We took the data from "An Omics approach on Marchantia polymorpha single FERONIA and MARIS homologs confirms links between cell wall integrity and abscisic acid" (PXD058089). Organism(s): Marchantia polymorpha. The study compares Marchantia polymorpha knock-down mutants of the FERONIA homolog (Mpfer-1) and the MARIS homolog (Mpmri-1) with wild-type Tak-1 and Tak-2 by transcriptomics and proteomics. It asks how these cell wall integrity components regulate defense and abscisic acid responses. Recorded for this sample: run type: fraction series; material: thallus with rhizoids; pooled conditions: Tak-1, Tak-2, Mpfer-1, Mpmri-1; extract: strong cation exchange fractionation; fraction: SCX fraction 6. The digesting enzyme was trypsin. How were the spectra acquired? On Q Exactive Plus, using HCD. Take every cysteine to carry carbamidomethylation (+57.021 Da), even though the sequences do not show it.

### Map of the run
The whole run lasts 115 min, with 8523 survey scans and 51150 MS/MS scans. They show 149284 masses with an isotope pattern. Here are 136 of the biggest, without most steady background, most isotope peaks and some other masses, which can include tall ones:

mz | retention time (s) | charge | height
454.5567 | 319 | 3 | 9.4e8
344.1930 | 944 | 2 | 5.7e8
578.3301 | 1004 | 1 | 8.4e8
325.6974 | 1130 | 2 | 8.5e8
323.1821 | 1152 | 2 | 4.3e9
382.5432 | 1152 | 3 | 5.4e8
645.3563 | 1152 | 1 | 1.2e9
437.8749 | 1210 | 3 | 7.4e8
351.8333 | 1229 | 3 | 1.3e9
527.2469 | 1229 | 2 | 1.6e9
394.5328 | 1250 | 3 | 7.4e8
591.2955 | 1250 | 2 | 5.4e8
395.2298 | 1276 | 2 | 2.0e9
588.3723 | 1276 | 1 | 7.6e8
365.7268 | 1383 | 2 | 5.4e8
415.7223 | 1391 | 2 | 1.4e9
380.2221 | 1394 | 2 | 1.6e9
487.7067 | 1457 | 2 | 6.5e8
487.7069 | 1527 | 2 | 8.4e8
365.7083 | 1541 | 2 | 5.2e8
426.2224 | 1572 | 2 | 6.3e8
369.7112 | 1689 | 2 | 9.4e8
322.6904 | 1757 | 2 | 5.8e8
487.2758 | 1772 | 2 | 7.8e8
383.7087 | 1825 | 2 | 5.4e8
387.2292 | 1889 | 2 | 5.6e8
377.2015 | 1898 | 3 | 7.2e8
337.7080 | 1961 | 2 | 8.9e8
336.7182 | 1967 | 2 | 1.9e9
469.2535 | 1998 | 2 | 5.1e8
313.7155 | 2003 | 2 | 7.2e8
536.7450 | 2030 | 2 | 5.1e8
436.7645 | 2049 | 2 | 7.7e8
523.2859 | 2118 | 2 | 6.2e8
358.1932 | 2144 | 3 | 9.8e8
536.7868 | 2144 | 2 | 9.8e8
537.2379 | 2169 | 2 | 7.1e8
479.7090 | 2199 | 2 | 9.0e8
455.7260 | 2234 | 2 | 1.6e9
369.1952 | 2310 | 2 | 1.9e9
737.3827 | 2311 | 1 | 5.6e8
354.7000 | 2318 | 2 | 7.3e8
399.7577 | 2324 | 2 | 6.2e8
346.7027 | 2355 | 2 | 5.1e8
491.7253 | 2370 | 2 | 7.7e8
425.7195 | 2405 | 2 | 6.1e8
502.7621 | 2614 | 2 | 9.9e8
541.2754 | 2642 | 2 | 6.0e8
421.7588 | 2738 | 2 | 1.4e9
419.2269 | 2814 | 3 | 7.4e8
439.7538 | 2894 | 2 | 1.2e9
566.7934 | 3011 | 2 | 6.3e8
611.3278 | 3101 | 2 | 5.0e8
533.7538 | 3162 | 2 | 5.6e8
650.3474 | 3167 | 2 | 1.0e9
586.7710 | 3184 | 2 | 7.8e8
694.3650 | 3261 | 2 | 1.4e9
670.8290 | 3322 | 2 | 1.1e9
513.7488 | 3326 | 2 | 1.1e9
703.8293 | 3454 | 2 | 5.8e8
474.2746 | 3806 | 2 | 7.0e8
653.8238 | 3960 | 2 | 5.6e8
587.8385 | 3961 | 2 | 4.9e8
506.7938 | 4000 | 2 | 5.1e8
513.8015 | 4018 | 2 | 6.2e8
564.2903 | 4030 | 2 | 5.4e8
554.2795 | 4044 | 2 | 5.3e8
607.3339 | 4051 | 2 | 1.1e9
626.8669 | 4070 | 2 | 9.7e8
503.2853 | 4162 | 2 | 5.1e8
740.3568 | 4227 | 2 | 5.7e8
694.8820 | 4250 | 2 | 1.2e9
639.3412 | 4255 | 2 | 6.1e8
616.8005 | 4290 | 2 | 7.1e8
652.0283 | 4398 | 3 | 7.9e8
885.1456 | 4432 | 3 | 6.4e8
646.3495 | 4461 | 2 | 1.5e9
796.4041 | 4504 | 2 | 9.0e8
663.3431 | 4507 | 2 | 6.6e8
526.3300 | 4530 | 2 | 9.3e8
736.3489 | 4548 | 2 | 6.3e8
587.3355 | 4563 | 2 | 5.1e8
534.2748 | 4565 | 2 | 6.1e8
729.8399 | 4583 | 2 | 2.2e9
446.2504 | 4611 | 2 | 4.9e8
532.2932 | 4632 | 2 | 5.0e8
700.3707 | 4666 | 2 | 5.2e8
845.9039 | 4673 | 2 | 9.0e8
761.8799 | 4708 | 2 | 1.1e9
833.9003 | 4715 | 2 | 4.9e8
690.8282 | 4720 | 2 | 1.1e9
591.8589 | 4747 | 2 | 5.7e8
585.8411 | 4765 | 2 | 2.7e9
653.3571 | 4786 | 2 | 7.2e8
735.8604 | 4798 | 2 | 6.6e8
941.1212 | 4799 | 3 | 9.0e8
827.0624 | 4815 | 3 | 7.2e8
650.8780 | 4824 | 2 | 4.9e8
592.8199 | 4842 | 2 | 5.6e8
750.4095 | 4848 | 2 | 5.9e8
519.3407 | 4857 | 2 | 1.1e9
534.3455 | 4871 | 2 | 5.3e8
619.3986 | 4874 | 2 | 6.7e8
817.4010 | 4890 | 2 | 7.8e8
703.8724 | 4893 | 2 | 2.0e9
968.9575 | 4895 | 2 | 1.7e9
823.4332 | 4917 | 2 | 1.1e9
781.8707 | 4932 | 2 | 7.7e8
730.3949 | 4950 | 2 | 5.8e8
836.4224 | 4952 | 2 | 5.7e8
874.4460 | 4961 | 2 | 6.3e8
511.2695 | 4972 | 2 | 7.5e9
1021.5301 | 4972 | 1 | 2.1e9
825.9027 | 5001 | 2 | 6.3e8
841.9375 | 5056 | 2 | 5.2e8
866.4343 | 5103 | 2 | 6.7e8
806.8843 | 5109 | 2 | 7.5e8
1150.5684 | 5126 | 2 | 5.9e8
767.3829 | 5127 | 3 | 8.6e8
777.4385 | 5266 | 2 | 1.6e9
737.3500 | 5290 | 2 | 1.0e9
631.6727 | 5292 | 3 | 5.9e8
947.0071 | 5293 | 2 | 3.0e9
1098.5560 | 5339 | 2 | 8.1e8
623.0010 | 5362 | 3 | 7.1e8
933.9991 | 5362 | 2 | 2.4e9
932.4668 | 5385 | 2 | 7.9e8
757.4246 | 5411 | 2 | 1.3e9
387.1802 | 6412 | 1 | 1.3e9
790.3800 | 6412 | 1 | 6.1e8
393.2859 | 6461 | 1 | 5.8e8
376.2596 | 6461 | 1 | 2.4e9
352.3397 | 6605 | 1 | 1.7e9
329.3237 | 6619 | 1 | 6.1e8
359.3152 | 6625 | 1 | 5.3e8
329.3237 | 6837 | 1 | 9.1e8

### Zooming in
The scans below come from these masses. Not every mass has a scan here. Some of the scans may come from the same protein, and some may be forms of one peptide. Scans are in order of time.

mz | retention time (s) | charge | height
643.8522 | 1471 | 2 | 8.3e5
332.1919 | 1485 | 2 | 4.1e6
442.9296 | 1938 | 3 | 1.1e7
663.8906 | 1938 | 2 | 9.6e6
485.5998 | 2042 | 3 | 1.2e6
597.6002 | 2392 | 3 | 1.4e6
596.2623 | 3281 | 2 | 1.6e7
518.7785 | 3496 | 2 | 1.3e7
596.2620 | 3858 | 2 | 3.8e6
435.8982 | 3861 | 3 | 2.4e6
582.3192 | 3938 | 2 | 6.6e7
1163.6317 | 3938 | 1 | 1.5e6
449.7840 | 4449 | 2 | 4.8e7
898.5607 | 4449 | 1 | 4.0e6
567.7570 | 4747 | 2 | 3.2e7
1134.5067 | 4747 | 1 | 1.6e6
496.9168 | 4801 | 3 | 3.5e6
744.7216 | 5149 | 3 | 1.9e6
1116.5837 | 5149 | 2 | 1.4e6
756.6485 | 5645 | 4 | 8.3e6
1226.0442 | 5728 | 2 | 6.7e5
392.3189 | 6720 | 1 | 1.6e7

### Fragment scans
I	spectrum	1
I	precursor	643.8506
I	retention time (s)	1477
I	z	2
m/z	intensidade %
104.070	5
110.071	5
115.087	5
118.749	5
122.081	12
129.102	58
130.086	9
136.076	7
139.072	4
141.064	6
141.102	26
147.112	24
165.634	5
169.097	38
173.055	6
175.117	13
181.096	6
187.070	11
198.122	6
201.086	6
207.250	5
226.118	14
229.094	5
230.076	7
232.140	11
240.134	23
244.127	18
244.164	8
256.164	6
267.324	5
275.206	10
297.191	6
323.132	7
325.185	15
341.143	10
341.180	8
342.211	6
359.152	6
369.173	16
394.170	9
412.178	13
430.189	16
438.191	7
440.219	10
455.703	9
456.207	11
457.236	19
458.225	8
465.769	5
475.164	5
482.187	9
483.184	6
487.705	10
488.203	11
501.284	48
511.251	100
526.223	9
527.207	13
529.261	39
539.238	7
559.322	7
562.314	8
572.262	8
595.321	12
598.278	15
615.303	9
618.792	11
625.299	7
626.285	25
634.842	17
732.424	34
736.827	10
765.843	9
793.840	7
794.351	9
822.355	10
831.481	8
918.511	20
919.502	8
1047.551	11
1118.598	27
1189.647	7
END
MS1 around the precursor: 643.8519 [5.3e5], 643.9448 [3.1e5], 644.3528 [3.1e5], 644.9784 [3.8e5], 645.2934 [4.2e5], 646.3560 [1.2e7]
Matched peaks: y(1) 147.112, y(2) 275.206, y(5) 562.314, y(7) 732.424, y(8) 831.481, y(9) 918.511, y(10) 1047.551, y(11) 1118.598, y(12) 1189.647, y(12)++ 595.321, b(2) 169.097, b(3) 240.134, b(4) 369.173, b(5) 456.207, y(1)-H2O 129.102, y(1)-NH3 130.086, b(5)-H2O 438.191, a(2) 141.102, a(4) 341.180, prec-H2O++ 634.842, int(SVG-H2O) 226.118, int(SVG) 244.127, int(AAES) 359.152
Shortlist:
1. PAAESVGIASEKK (0.99)

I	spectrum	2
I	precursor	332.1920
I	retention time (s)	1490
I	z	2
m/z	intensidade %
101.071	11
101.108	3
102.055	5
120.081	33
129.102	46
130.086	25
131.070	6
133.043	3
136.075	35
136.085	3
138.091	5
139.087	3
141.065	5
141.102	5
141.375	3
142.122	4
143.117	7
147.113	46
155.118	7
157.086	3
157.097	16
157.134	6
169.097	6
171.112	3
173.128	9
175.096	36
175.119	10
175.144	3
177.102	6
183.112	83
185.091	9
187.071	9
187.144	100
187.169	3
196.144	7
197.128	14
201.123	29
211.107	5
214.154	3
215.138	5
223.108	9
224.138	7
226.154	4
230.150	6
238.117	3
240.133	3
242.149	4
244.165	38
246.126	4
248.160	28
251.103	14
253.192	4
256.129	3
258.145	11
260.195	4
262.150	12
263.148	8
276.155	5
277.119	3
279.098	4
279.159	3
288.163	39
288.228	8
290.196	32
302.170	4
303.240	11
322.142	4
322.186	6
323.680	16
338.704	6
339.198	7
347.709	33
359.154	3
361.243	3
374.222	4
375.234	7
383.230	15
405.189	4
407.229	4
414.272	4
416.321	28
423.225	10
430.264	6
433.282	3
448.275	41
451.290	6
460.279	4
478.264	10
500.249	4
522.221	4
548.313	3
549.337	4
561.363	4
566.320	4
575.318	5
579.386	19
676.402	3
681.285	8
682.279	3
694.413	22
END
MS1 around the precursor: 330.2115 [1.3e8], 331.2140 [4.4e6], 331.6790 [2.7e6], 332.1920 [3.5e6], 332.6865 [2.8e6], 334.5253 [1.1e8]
Matched peaks: no ion series assigned
Shortlist: unidentified

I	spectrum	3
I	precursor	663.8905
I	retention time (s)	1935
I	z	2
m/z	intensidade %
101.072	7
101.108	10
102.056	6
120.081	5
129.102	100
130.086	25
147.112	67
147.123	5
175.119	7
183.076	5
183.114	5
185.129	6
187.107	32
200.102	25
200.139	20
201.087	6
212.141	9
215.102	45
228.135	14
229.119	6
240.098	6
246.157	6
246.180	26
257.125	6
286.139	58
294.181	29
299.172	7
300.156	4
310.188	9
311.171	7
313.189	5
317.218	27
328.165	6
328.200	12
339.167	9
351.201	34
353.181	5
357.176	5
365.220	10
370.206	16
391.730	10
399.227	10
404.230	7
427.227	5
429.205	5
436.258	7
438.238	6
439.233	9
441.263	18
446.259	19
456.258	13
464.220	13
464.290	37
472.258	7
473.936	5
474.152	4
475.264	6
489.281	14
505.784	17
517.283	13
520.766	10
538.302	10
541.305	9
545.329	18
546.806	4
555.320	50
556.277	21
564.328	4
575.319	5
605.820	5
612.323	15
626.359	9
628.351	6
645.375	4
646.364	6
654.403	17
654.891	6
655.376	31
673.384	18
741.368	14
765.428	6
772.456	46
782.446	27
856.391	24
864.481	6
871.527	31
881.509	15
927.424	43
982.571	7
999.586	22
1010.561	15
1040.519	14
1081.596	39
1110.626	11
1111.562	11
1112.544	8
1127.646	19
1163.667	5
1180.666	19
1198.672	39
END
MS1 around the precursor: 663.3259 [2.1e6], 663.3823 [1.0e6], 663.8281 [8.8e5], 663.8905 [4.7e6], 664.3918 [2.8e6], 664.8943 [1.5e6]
Matched peaks: y(1) 147.112, y(2) 246.180, y(3) 317.218, y(4) 446.259, y(5) 545.329, y(6) 673.384, y(7) 772.456, y(8) 871.527, y(8)++ 436.258, y(9) 999.586, y(10) 1127.646, y(10)++ 564.328, y(11) 1198.672, b(2) 200.139, b(3) 328.200, b(4) 456.258, b(5) 555.320, b(6) 654.403, b(7) 782.446, b(7)++ 391.730, b(8) 881.509, b(8)++ 441.263, b(9) 1010.561, b(9)++ 505.784, b(10) 1081.596, b(10)++ 541.305, b(11) 1180.666, y(1)-H2O 129.102, y(1)-NH3 130.086, y(9)-NH3 982.571, y(10)-NH3 1110.626, b(2)-NH3 183.114, b(3)-H2O 310.188, b(3)-NH3 311.171, b(4)-H2O 438.238, b(4)-NH3 439.233, b(5)-NH3 538.302, b(7)-NH3 765.428, b(8)-NH3 864.481, a(1) 101.108, prec-H2O++ 654.891, prec-NH3++ 655.376, int(EA-H2O) 183.076, int(AQ) 200.102, int(EA) 201.087, int(QV) 228.135, int(VE) 229.119, int(QQ) 257.125, int(VEA) 300.156, int(QVE-H2O) 339.167, int(QVE) 357.176, int(AQQV) 427.227, imm(Q) 101.072, imm(E) 102.056
Shortlist:
1. KAQQVVQVEAVK (0.99)
Probably co-isolated: DVALADEHASAAR, 2+, precursor 663.32. Ions: y(1) 175.119, b(2) 215.102, y(2) 246.157, b(3) 286.139, y(5) 475.264, y(6) 612.323, y(8) 856.391, y(9) 927.424

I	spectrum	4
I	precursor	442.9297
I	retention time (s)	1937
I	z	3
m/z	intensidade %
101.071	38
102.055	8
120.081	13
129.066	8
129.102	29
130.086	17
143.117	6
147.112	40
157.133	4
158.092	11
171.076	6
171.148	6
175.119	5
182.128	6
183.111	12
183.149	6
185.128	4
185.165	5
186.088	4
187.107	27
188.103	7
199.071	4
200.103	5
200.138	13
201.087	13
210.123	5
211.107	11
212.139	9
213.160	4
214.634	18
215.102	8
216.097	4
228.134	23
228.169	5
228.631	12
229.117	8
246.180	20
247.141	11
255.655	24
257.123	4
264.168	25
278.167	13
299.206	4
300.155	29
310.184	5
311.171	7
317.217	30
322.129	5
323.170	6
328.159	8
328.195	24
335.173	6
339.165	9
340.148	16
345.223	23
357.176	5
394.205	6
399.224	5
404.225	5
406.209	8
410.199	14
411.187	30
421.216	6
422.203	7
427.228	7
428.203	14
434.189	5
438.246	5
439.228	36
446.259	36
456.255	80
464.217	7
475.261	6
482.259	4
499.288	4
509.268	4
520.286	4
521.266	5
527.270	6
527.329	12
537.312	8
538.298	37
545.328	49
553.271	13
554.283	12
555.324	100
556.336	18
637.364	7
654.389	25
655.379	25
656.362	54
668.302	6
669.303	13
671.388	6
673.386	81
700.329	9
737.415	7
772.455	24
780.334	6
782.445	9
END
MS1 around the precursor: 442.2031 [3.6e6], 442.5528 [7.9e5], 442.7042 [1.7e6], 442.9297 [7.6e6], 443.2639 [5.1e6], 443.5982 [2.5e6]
Same neutral mass as scan 3, in a different charge state and at about the same time. Shared peaks include scan 3's b(7), y(1), y(2), y(3), y(4), y(5), y(6) and y(7).
Matched peaks: y(1) 147.112, y(2) 246.180, y(3) 317.217, y(4) 446.259, y(5) 545.328, y(6) 673.386, y(7) 772.455, b(2) 200.138, b(3) 328.195, b(4) 456.255, b(4)++ 228.631, b(5) 555.324, b(5)++ 278.167, b(6) 654.389, b(7) 782.445, y(1)-H2O 129.102, y(1)-NH3 130.086, y(2)-H2O 228.169, y(3)-H2O 299.206, y(6)-H2O 655.379, y(6)-NH3 656.362, b(2)-H2O 182.128, b(2)-NH3 183.111, b(3)-H2O 310.184, b(3)-NH3 311.171, b(4)-H2O 438.246, b(4)-NH3 439.228, b(5)-H2O 537.312, b(5)-NH3 538.298, b(6)-NH3 637.364, a(5) 527.329, int(AQ) 200.103, int(EA) 201.087, int(VE-H2O) 211.107, int(QV) 228.134, int(VE) 229.117, int(QQ) 257.123, int(VEA) 300.155, int(AQQ) 328.159, int(QVE-H2O) 339.165, int(QVE) 357.176, int(VEAV) 399.224, int(AQQV) 427.228, imm(Q) 101.071, imm(E) 102.055
Shortlist:
1. KAQQVVQVEAVK (0.99)

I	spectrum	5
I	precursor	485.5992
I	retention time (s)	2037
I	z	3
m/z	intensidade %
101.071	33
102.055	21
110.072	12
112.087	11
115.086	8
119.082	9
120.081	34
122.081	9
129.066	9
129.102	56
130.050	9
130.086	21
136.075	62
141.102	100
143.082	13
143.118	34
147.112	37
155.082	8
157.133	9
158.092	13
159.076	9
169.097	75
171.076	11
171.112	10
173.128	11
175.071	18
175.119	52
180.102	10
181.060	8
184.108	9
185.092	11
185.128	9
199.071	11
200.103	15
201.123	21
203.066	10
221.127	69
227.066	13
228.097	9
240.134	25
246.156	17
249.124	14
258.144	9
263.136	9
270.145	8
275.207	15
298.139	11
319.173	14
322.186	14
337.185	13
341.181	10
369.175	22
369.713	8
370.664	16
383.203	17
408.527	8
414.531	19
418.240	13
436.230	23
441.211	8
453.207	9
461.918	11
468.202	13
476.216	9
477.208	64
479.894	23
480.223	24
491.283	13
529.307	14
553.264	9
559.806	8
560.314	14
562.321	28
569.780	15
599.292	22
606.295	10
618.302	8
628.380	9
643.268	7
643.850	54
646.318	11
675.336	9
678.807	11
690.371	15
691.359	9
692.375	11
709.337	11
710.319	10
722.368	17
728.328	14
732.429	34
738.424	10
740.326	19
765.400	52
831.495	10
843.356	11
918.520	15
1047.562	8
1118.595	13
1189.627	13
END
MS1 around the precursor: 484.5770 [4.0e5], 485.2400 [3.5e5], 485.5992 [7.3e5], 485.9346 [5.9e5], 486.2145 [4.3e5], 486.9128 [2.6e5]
Against scan 1, the neutral mass is about 168.09 Da heavier. The peaks in common include that scan's y(2), y(5), y(7), y(8), y(9), y(10), y(11) and y(12). Moved by the same mass: scan 1's b(2) to 337.185 (b(4) here).
Matched peaks: y(1) 147.112, y(2) 275.207, y(4) 491.283, y(5) 562.321, y(7) 732.429, y(8) 831.495, y(9) 918.520, y(10) 1047.562, y(11) 1118.595, y(11)++ 559.806, y(12) 1189.627, y(13)++ 643.850, y(14)++ 692.375, y(14)+++ 461.918, b(2) 169.097, b(4) 337.185, y(1)-H2O 129.102, y(1)-NH3 130.086, b(4)-H2O 319.173, b(7)-H2O 606.295, b(14)-NH3++ 646.318, a(2) 141.102, int(PAA) 240.134, int(PAAE) 369.175, int(PPAAES) 553.264, imm(E) 102.055
Shortlist:
1. APPAAESVGIASEKK (0.99)

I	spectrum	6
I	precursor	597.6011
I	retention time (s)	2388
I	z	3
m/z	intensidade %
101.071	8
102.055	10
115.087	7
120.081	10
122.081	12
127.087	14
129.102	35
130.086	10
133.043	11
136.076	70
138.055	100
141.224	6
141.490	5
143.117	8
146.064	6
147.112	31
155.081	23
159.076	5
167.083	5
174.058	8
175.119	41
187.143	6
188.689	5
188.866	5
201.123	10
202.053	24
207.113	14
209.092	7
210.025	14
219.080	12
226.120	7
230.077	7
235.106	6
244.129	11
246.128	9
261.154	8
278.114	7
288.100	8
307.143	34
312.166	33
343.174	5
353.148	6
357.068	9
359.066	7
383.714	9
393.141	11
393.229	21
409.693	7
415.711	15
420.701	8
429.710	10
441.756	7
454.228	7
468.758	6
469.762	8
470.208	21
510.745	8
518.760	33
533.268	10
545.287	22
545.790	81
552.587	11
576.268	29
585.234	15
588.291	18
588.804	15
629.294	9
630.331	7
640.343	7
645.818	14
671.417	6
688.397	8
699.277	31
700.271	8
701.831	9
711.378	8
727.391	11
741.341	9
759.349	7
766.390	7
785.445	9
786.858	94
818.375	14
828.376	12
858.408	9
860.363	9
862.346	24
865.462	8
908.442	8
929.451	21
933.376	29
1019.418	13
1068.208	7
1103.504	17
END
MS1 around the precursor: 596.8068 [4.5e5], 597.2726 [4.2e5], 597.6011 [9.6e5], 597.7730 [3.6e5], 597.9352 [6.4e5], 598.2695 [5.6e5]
Matched peaks: y(1) 147.112, y(2) 307.143, y(3) 470.208, y(4) 585.234, y(5) 699.277, y(6) 862.346, y(7) 933.376, y(13)++ 786.858, b(2) 219.080, b(7) 759.349, b(8) 858.408, b(8)++ 429.710, b(9) 929.451, y(1)-H2O 129.102, y(1)-NH3 130.086, b(2)-CH4SO 155.081, b(7)-H2O 741.341, b(8)-H2O++ 420.701, prec-CH4SO+++ 576.268, int(GER) 343.174, int(YND) 393.141, imm(E) 102.055, imm(C(cam)) 133.043, imm(Y) 136.076
Shortlist:
1. AM[Oxidation]GERPTVAYNDYCK (0.99)

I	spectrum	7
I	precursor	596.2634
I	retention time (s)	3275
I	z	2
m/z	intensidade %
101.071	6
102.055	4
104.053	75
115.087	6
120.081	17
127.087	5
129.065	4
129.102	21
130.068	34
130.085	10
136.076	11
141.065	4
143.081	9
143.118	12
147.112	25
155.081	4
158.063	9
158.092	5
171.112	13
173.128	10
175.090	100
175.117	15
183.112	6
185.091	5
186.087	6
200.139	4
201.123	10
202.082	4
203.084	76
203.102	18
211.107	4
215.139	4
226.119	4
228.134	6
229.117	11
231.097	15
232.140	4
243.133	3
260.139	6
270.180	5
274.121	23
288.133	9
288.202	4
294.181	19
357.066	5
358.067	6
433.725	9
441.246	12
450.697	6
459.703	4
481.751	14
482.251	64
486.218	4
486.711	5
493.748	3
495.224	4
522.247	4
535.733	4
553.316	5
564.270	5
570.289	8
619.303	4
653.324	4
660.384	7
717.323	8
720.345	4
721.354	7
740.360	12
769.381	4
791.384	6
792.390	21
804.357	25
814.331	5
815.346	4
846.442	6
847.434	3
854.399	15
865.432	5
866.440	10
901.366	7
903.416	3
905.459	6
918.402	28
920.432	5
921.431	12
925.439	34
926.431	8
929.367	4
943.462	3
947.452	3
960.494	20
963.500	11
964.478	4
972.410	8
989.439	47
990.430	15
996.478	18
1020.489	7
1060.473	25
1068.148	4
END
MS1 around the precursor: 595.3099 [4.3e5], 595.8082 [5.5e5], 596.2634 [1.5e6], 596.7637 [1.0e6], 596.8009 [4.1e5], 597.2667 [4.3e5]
Matched peaks: y(1) 147.112, y(2) 294.181, y(3) 441.246, y(4) 570.289, y(5) 717.323, y(6) 804.357, y(7) 918.402, y(7)++ 459.703, y(8) 989.439, y(8)++ 495.224, y(9) 1060.473, b(2) 203.084, b(3) 274.121, y(1)-H2O 129.102, y(1)-NH3 130.085, y(5)-CH4SO 653.324, y(6)-CH4SO 740.360, y(7)-CH4SO 854.399, y(7)-NH3 901.366, y(7)-H2O++ 450.697, y(8)-CH4SO 925.439, y(8)-NH3 972.410, y(8)-H2O++ 486.218, y(8)-NH3++ 486.711, y(9)-CH4SO 996.478, a(2) 175.090, int(AA-CO) 115.087, int(AA) 143.081, int(AN-CO) 158.092, int(AN) 186.087, int(NS) 202.082, imm(E) 102.055, imm(M) 104.053, imm(F) 120.081
Shortlist:
1. MAANSM[Oxidation]EFFK (0.99)

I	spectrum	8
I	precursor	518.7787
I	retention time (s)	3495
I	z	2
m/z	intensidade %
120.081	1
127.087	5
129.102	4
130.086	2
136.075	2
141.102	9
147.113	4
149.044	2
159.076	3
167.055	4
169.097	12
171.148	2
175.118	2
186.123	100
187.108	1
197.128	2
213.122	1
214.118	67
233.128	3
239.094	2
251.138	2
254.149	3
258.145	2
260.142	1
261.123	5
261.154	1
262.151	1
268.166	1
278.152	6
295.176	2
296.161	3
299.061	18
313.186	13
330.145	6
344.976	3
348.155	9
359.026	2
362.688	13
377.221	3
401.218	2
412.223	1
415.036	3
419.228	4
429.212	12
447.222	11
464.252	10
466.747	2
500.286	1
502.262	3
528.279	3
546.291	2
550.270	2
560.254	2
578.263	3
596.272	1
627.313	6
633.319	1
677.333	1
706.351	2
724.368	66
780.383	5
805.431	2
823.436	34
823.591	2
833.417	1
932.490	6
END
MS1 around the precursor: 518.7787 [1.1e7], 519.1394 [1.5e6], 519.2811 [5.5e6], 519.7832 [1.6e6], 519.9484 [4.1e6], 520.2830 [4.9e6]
Matched peaks: y(1) 147.113, y(2) 278.152, y(3) 377.221, y(4) 464.252, y(5) 627.313, y(6) 724.368, y(6)++ 362.688, y(7) 823.436, y(7)++ 412.223, b(2) 214.118, b(3) 313.186, y(1)-H2O 129.102, y(1)-NH3 130.086, y(2)-H2O 260.142, y(2)-NH3 261.123, y(4)-NH3 447.222, y(6)-H2O 706.351, y(7)-H2O 805.431, b(3)-H2O 295.176, b(3)-NH3 296.161, a(2) 186.123, int(SV-H2O) 169.097, int(SV) 187.108, int(VP) 197.128, int(PYS-H2O) 330.145, int(PYS) 348.155, int(PYSVM) 578.263, imm(Y) 136.075
Shortlist:
1. NVVPYSVMK (0.99)

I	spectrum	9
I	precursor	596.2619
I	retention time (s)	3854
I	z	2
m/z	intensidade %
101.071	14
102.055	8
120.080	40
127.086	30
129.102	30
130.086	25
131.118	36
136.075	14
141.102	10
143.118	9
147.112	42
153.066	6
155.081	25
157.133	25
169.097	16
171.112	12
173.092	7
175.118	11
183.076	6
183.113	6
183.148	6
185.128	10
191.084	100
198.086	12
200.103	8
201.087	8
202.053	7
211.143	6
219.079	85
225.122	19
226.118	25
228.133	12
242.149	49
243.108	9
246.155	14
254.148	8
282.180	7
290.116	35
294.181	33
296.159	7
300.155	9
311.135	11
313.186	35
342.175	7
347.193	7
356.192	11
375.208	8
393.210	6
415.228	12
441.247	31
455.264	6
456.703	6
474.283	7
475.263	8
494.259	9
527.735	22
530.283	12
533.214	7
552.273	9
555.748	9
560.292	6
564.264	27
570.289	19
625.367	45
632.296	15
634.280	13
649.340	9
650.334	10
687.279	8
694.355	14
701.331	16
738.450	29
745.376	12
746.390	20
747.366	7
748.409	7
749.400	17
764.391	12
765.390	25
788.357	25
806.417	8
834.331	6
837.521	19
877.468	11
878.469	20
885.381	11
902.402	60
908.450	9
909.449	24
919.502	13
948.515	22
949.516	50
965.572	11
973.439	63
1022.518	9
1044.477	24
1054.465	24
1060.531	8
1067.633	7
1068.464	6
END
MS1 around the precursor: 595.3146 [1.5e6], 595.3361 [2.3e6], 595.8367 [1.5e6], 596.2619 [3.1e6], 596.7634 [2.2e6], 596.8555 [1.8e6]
Same precursor as scan 7, but 10 min later. A modification may sit on another residue here, which would move the fragments between the two sites. Recurring here: scan 7's y(1), y(2), y(3) and y(4).
Matched peaks: y(1) 147.112, y(2) 294.181, y(3) 441.247, y(4) 570.289, y(5) 701.331, y(6) 788.357, y(7) 902.402, y(8) 973.439, y(9) 1044.477, b(2) 219.079, b(3) 290.116, y(1)-H2O 129.102, y(1)-NH3 130.086, y(4)-H2O 552.273, y(7)-NH3 885.381, b(2)-CH4SO 155.081, b(3)-CH4SO 226.118, b(7)-CH4SO 687.279, a(2) 191.084, prec-CH4SO++ 564.264, imm(E) 102.055, imm(F) 120.080
Shortlist:
1. M[Oxidation]AANSMEFFK (0.99)
Probably co-isolated: LQALAAQFAEK, 2+, precursor 595.33. Ions: b(2) 242.149, b(3) 313.186, y(3) 347.193, y(4) 494.259, y(7) 764.391, y(8) 877.468, y(9) 948.515

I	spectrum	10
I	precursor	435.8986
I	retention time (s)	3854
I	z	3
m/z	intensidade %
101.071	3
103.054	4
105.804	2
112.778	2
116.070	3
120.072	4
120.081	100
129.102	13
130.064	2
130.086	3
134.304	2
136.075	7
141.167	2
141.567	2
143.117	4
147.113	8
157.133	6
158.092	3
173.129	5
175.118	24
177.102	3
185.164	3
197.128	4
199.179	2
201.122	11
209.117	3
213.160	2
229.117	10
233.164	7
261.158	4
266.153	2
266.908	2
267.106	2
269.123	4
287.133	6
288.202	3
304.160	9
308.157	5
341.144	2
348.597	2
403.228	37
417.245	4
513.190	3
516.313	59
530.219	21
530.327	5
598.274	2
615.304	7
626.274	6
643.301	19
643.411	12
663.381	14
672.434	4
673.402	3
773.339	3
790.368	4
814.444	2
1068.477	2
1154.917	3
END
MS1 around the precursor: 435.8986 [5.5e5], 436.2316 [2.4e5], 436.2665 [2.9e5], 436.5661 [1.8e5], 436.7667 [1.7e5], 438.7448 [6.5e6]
Matched peaks: y(1) 175.118, y(2) 304.160, y(3) 403.228, y(4) 516.313, y(5) 663.381, b(5) 530.219, b(6) 643.301, b(7) 790.368, y(1)-NH3 158.092, y(2)-NH3 287.133, b(3)-H2O 341.144, b(5)-NH3 513.190, b(6)-NH3 626.274, b(7)-NH3 773.339, a(6) 615.304, int(LV-CO) 185.164, int(VE-CO) 201.122, int(LV) 213.160, int(VE) 229.117, int(IF-CO) 233.164, int(IF) 261.158, imm(F) 120.081
Shortlist:
1. DDKGNIFLVER (0.99)

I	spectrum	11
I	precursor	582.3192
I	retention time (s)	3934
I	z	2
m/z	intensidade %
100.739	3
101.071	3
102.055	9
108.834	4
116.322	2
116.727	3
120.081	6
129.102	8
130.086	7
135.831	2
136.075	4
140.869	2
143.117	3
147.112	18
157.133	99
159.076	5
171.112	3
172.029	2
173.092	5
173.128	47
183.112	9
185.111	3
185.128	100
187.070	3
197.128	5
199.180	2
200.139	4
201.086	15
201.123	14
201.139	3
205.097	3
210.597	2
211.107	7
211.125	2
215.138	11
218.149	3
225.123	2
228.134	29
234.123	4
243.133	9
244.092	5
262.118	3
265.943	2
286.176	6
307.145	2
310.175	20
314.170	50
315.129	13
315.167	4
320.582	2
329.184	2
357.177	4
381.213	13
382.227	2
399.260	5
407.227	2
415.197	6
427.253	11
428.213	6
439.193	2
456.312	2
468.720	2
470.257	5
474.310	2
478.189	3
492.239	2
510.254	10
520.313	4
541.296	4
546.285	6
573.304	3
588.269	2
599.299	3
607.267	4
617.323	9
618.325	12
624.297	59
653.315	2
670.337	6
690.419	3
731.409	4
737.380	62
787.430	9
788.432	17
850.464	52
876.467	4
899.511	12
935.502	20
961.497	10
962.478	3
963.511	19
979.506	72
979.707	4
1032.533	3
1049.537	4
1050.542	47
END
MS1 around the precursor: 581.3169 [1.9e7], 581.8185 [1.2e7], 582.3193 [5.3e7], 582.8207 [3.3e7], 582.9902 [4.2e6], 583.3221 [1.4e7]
Matched peaks: y(1) 147.112, y(2) 310.175, y(3) 381.213, y(4) 510.254, y(5) 624.297, y(6) 737.380, y(7) 850.464, y(8) 979.506, y(9) 1050.542, b(2) 185.128, b(3) 314.170, b(4) 427.253, y(1)-H2O 129.102, y(1)-NH3 130.086, y(4)-H2O 492.239, y(5)-NH3 607.267, y(8)-H2O 961.497, y(8)-NH3 962.478, y(9)-H2O 1032.533, a(2) 157.133, a(3) 286.176, a(4) 399.260, int(AE-CO) 173.092, int(IN-CO) 200.139, int(AE) 201.086, int(EL-CO) 215.138, int(EL-H2O) 225.123, int(IN) 228.134, int(EL) 243.133, int(NE) 244.092, int(NEA) 315.129, int(INE) 357.177, int(INEA) 428.213, int(ELIN) 470.257, int(NEAY) 478.189, imm(E) 102.055, imm(Y) 136.075
Shortlist:
1. LAELINEAYK (0.99)

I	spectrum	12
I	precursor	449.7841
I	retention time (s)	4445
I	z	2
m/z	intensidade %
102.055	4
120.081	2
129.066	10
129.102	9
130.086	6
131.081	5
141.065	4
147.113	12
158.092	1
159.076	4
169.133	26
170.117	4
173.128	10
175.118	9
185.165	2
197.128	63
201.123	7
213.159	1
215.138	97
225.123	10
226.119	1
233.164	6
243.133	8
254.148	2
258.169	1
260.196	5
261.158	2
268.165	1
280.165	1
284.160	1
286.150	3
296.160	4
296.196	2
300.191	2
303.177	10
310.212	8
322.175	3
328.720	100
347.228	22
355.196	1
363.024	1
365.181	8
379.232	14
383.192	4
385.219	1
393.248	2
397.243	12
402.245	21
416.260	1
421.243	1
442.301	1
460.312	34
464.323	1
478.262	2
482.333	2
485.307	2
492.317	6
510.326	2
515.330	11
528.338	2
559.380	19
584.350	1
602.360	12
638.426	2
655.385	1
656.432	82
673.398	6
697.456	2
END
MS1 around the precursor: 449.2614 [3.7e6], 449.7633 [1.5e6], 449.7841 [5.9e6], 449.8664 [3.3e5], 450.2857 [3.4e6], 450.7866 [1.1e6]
Matched peaks: y(1) 147.113, y(2) 260.196, y(3) 347.228, y(4) 460.312, y(5) 559.380, y(6) 656.432, y(6)++ 328.720, b(2) 243.133, y(1)-H2O 129.102, y(1)-NH3 130.086, y(4)-H2O 442.301, y(6)-H2O 638.426, b(2)-H2O 225.123, b(3)-H2O 322.175, b(4)-H2O 421.243, a(1) 102.055, a(2) 215.138, int(PV-CO) 169.133, int(IS-CO) 173.128, int(VI-CO) 185.165, int(PV) 197.128, int(IS) 201.123, int(VI) 213.159, int(VIS) 300.191, int(IPV) 310.212, int(PVIS) 397.243, int(PVISL) 510.326
Shortlist:
1. EIPVISLK (0.99)

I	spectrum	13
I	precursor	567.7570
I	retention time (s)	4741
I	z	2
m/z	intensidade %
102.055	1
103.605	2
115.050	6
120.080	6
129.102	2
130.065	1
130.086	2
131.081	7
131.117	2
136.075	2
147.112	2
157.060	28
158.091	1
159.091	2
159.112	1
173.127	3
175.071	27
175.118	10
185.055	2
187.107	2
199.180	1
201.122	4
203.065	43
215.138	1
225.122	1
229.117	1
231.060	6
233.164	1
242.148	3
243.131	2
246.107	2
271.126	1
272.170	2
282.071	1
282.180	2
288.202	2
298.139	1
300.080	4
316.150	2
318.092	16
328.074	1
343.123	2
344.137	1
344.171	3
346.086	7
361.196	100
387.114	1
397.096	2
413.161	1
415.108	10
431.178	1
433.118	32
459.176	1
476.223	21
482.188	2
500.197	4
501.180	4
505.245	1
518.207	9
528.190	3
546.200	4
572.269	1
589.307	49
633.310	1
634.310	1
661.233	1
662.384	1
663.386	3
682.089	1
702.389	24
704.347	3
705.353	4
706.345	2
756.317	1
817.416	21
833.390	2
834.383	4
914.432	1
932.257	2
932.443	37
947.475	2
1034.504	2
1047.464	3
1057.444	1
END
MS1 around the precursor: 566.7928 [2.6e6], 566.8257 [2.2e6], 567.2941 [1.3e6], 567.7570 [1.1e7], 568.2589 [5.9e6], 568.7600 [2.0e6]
Matched peaks: y(1) 175.118, y(2) 361.196, y(3) 476.223, y(4) 589.307, y(5) 702.389, y(6) 817.416, y(7) 932.443, y(8) 1047.464, b(2) 203.065, b(3) 318.092, b(4) 433.118, b(5) 546.200, y(1)-NH3 158.091, y(2)-NH3 344.171, y(7)-H2O 914.432, b(2)-H2O 185.055, b(3)-H2O 300.080, b(4)-H2O 415.108, b(5)-H2O 528.190, a(2) 175.071, a(5) 518.207, int(DI-CO) 201.122, int(DI) 229.117, int(DD) 231.060, int(DDD) 346.086, imm(W) 159.091
Shortlist:
1. SDDDILDWR (0.99)

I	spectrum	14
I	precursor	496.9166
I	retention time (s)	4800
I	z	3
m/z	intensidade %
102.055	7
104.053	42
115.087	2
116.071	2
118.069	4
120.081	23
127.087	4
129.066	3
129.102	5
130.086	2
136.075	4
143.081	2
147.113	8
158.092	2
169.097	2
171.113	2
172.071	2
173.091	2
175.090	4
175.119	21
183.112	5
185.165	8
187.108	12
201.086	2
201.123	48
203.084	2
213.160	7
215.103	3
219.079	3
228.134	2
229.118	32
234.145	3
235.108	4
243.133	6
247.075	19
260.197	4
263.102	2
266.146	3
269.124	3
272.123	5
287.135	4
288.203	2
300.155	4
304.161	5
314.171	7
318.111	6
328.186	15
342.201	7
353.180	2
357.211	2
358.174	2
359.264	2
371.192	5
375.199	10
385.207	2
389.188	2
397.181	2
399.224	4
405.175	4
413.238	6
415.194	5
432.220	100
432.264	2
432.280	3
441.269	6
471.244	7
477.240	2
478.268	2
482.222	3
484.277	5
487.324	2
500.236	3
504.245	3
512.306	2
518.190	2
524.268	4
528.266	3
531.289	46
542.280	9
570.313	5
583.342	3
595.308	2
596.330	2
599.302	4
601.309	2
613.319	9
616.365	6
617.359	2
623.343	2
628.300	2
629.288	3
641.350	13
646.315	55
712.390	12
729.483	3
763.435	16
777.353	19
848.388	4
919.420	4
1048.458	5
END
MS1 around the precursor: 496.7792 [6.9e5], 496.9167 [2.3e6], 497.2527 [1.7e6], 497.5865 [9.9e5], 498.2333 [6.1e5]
Matched peaks: y(1) 175.119, y(2) 304.161, y(3) 375.199, y(4) 432.220, y(5) 531.289, y(5)++ 266.146, y(6) 646.315, y(7) 777.353, y(8) 848.388, y(9) 919.420, b(2) 229.118, b(3) 328.186, b(4) 441.269, b(5) 570.313, b(6) 641.350, b(7) 712.390, y(1)-NH3 158.092, y(2)-NH3 287.135, y(3)-NH3 358.174, y(4)-NH3 415.194, y(6)-H2O 628.300, y(6)-NH3 629.288, b(6)-H2O 623.343, a(2) 201.123, int(AA-CO) 115.087, int(GA) 129.066, int(AA) 143.081, int(EA-CO) 173.091, int(AM-CO) 175.090, int(VL-CO) 185.165, int(DV-CO) 187.108, int(EA) 201.086, int(AM) 203.084, int(VL) 213.160, int(DV) 215.103, int(MD-CO) 219.079, int(VGA) 228.134, int(LE) 243.133, int(MD) 247.075, int(EAA) 272.123, int(LEA) 314.171, int(AMD) 318.111, int(EVL) 342.201, int(LEAA) 385.207, int(VLEA) 413.238, int(EVLE) 471.244, imm(E) 102.055, imm(M) 104.053
Shortlist:
1. VEVLEAAMDVGAER (0.99)

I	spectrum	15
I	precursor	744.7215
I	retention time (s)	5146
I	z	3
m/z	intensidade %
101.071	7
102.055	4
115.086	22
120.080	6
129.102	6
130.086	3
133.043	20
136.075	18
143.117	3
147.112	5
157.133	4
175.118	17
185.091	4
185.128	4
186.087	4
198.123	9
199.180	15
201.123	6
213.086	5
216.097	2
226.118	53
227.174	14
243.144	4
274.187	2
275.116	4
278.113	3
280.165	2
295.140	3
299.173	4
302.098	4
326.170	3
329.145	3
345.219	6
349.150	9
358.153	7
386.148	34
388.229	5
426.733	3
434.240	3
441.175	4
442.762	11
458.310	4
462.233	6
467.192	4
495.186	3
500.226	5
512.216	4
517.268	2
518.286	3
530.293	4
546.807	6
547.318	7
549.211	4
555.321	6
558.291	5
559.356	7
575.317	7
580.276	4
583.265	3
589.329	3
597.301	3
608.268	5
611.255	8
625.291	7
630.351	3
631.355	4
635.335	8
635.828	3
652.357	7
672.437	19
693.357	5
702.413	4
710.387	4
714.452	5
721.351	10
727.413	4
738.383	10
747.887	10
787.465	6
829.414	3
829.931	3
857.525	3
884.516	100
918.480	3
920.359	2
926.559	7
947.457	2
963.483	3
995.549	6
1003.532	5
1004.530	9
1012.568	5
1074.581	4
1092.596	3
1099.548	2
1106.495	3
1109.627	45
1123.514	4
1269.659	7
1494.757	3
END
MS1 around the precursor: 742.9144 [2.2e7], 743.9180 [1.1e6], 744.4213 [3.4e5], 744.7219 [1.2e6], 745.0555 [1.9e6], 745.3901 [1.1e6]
Matched peaks: y(1) 175.118, y(3) 345.219, y(4) 458.310, y(5) 559.356, y(6) 672.437, y(7) 787.465, y(8) 884.516, y(8)++ 442.762, y(9) 1012.568, y(10) 1109.627, y(10)++ 555.321, y(11) 1269.659, y(11)++ 635.335, y(13) 1494.757, y(13)++ 747.887, y(14)++ 829.414, b(2) 227.174, b(5) 575.317, b(6) 738.383, b(8) 963.483, b(9) 1123.514, y(9)-NH3 995.549, y(10)-NH3 1092.596, y(10)-NH3++ 546.807, b(5)-NH3 558.291, b(6)-NH3 721.351, b(9)-NH3 1106.495, a(2) 199.180, a(5) 547.318, a(6) 710.387, int(LA-CO) 157.133, int(PD-CO) 185.091, int(LA) 185.128, int(AN) 186.087, int(PQ-CO) 198.123, int(PD) 213.086, int(PQ) 226.118, int(NY) 278.113, int(LAN) 299.173, int(PDL) 326.170, int(ANY) 349.150, int(PQC) 386.148, int(NYY) 441.175, int(LANY) 462.233, int(YPQC) 549.211, int(PQCPQ) 611.255, imm(Q) 101.071, imm(C(cam)) 133.043, imm(Y) 136.075
Shortlist:
1. ILANYYPQCPQPDLTLGLR (0.99)

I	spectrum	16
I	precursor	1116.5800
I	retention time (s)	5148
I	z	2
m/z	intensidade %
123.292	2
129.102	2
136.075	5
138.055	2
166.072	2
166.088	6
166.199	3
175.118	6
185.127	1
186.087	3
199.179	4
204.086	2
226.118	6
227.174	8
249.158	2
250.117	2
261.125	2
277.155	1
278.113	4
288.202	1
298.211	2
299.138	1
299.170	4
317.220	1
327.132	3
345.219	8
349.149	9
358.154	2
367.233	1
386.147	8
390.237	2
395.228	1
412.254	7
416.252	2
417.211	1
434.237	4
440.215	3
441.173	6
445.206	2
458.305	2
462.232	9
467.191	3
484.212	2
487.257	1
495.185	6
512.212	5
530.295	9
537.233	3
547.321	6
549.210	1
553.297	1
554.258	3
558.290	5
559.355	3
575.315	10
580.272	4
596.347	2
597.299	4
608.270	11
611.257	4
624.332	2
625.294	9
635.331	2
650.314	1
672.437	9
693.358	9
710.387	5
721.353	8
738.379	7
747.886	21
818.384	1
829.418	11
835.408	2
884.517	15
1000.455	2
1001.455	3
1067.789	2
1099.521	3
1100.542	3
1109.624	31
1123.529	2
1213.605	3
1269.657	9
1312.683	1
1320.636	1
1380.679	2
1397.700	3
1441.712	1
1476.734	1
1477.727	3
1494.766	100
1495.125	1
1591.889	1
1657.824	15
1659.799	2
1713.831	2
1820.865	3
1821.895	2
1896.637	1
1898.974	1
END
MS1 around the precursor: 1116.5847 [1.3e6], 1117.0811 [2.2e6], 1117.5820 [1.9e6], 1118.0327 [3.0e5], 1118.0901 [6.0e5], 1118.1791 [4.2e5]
The same neutral mass as scan 15, at another charge and at about the same time. The peaks in common include that scan's y(6), y(8), y(10), y(11), y(11)++, y(13), y(13)++ and y(14)++.
Matched peaks: y(1) 175.118, y(2) 288.202, y(3) 345.219, y(4) 458.305, y(5) 559.355, y(6) 672.437, y(8) 884.517, y(10) 1109.624, y(11) 1269.657, y(11)++ 635.331, y(12) 1397.700, y(13) 1494.766, y(13)++ 747.886, y(14) 1657.824, y(14)++ 829.418, b(2) 227.174, b(3) 298.211, b(4) 412.254, b(5) 575.315, b(6) 738.379, y(12)-NH3 1380.679, y(13)-NH3 1477.727, b(4)-NH3 395.228, b(5)-NH3 558.290, b(6)-NH3 721.353, a(2) 199.179, a(5) 547.321, a(6) 710.387, int(LA) 185.127, int(AN) 186.087, int(PQ) 226.118, int(NY-CO) 250.117, int(NY) 278.113, int(YY-CO) 299.138, int(LAN) 299.170, int(YY) 327.132, int(ANY) 349.149, int(PQC) 386.147, int(NYY) 441.173, int(LANY) 462.232, int(ANYY) 512.212, int(YPQC) 549.210, int(PQCPQ) 611.257, imm(Y) 136.075
Shortlist:
1. ILANYYPQCPQPDLTLGLR (0.99)

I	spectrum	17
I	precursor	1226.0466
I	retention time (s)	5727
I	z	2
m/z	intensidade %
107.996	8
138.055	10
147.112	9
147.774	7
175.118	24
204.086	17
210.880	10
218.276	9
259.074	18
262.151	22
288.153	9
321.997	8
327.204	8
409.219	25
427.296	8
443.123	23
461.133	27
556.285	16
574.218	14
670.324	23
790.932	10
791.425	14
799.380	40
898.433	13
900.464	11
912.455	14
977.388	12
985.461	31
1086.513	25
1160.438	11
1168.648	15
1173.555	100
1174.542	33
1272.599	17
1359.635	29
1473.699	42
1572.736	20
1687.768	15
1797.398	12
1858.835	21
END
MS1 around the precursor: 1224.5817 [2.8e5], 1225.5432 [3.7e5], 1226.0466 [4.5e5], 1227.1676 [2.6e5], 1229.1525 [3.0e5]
Matched peaks: no ion series assigned
Shortlist: unknown

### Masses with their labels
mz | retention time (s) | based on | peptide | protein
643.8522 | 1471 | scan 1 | PAAESVGIASEKK | Fe2OG dioxygenase domain-containing protein (A0A176WKE4)
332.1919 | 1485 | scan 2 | unlabelled | -
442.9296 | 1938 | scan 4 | KAQQVVQVEAVK | Nucleoid-associated protein (A0A176VUT9)
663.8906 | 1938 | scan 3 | KAQQVVQVEAVK | Nucleoid-associated protein (A0A176VUT9)
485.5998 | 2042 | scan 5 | APPAAESVGIASEKK | Fe2OG dioxygenase domain-containing protein (A0A176WKE4)
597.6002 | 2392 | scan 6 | AM[Oxidation]GERPTVAYNDYCK | Fe2OG dioxygenase domain-containing protein (A0A176WKE4)
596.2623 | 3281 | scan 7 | MAANSM[Oxidation]EFFK | Fe2OG dioxygenase domain-containing protein (A0A176WKE4)
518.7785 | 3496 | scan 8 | NVVPYSVMK | Fe2OG dioxygenase domain-containing protein (A0A176WKE4)
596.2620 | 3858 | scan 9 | M[Oxidation]AANSMEFFK | Fe2OG dioxygenase domain-containing protein (A0A176WKE4)
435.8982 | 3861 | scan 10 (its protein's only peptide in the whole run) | DDKGNIFLVER | Plastid lipid-associated protein/fibrillin conserved domain-containing protein (A0AAF6BKE4) (rests on one peptide)
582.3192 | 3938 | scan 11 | LAELINEAYK | Nucleoid-associated protein (A0A176VUT9)
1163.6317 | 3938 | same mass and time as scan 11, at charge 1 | LAELINEAYK | Nucleoid-associated protein (A0A176VUT9)
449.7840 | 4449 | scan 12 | EIPVISLK | Fe2OG dioxygenase domain-containing protein (A0A176WKE4)
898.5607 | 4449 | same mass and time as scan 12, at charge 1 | EIPVISLK | Fe2OG dioxygenase domain-containing protein (A0A176WKE4)
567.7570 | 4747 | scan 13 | SDDDILDWR | Fe2OG dioxygenase domain-containing protein (A0A176WKE4)
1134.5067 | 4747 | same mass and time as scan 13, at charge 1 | SDDDILDWR | Fe2OG dioxygenase domain-containing protein (A0A176WKE4)
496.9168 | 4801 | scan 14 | VEVLEAAMDVGAER | Nucleoid-associated protein (A0A176VUT9)
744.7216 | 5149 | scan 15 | ILANYYPQCPQPDLTLGLR | Fe2OG dioxygenase domain-containing protein (A0A176WKE4)
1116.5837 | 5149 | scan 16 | ILANYYPQCPQPDLTLGLR | Fe2OG dioxygenase domain-containing protein (A0A176WKE4)
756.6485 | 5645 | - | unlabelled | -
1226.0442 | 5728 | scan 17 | unlabelled | -
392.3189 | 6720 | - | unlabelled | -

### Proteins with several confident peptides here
- Scans 1, 5, 6, 7, 8, 9, 12, 13, 15 and 16: 8 peptides of Fe2OG dioxygenase domain-containing protein (AXG93_4689s1130, A0A176WKE4). These scans cover residues 2-25, 40-62, 103-112, 139-147 and 220-238 of its 363 residues.
- Scans 3, 4, 11 and 14: 3 peptides of Nucleoid-associated protein (AXG93_2752s1560, A0A176VUT9). These scans cover residues 181-192 and 224-247 of its 282 residues.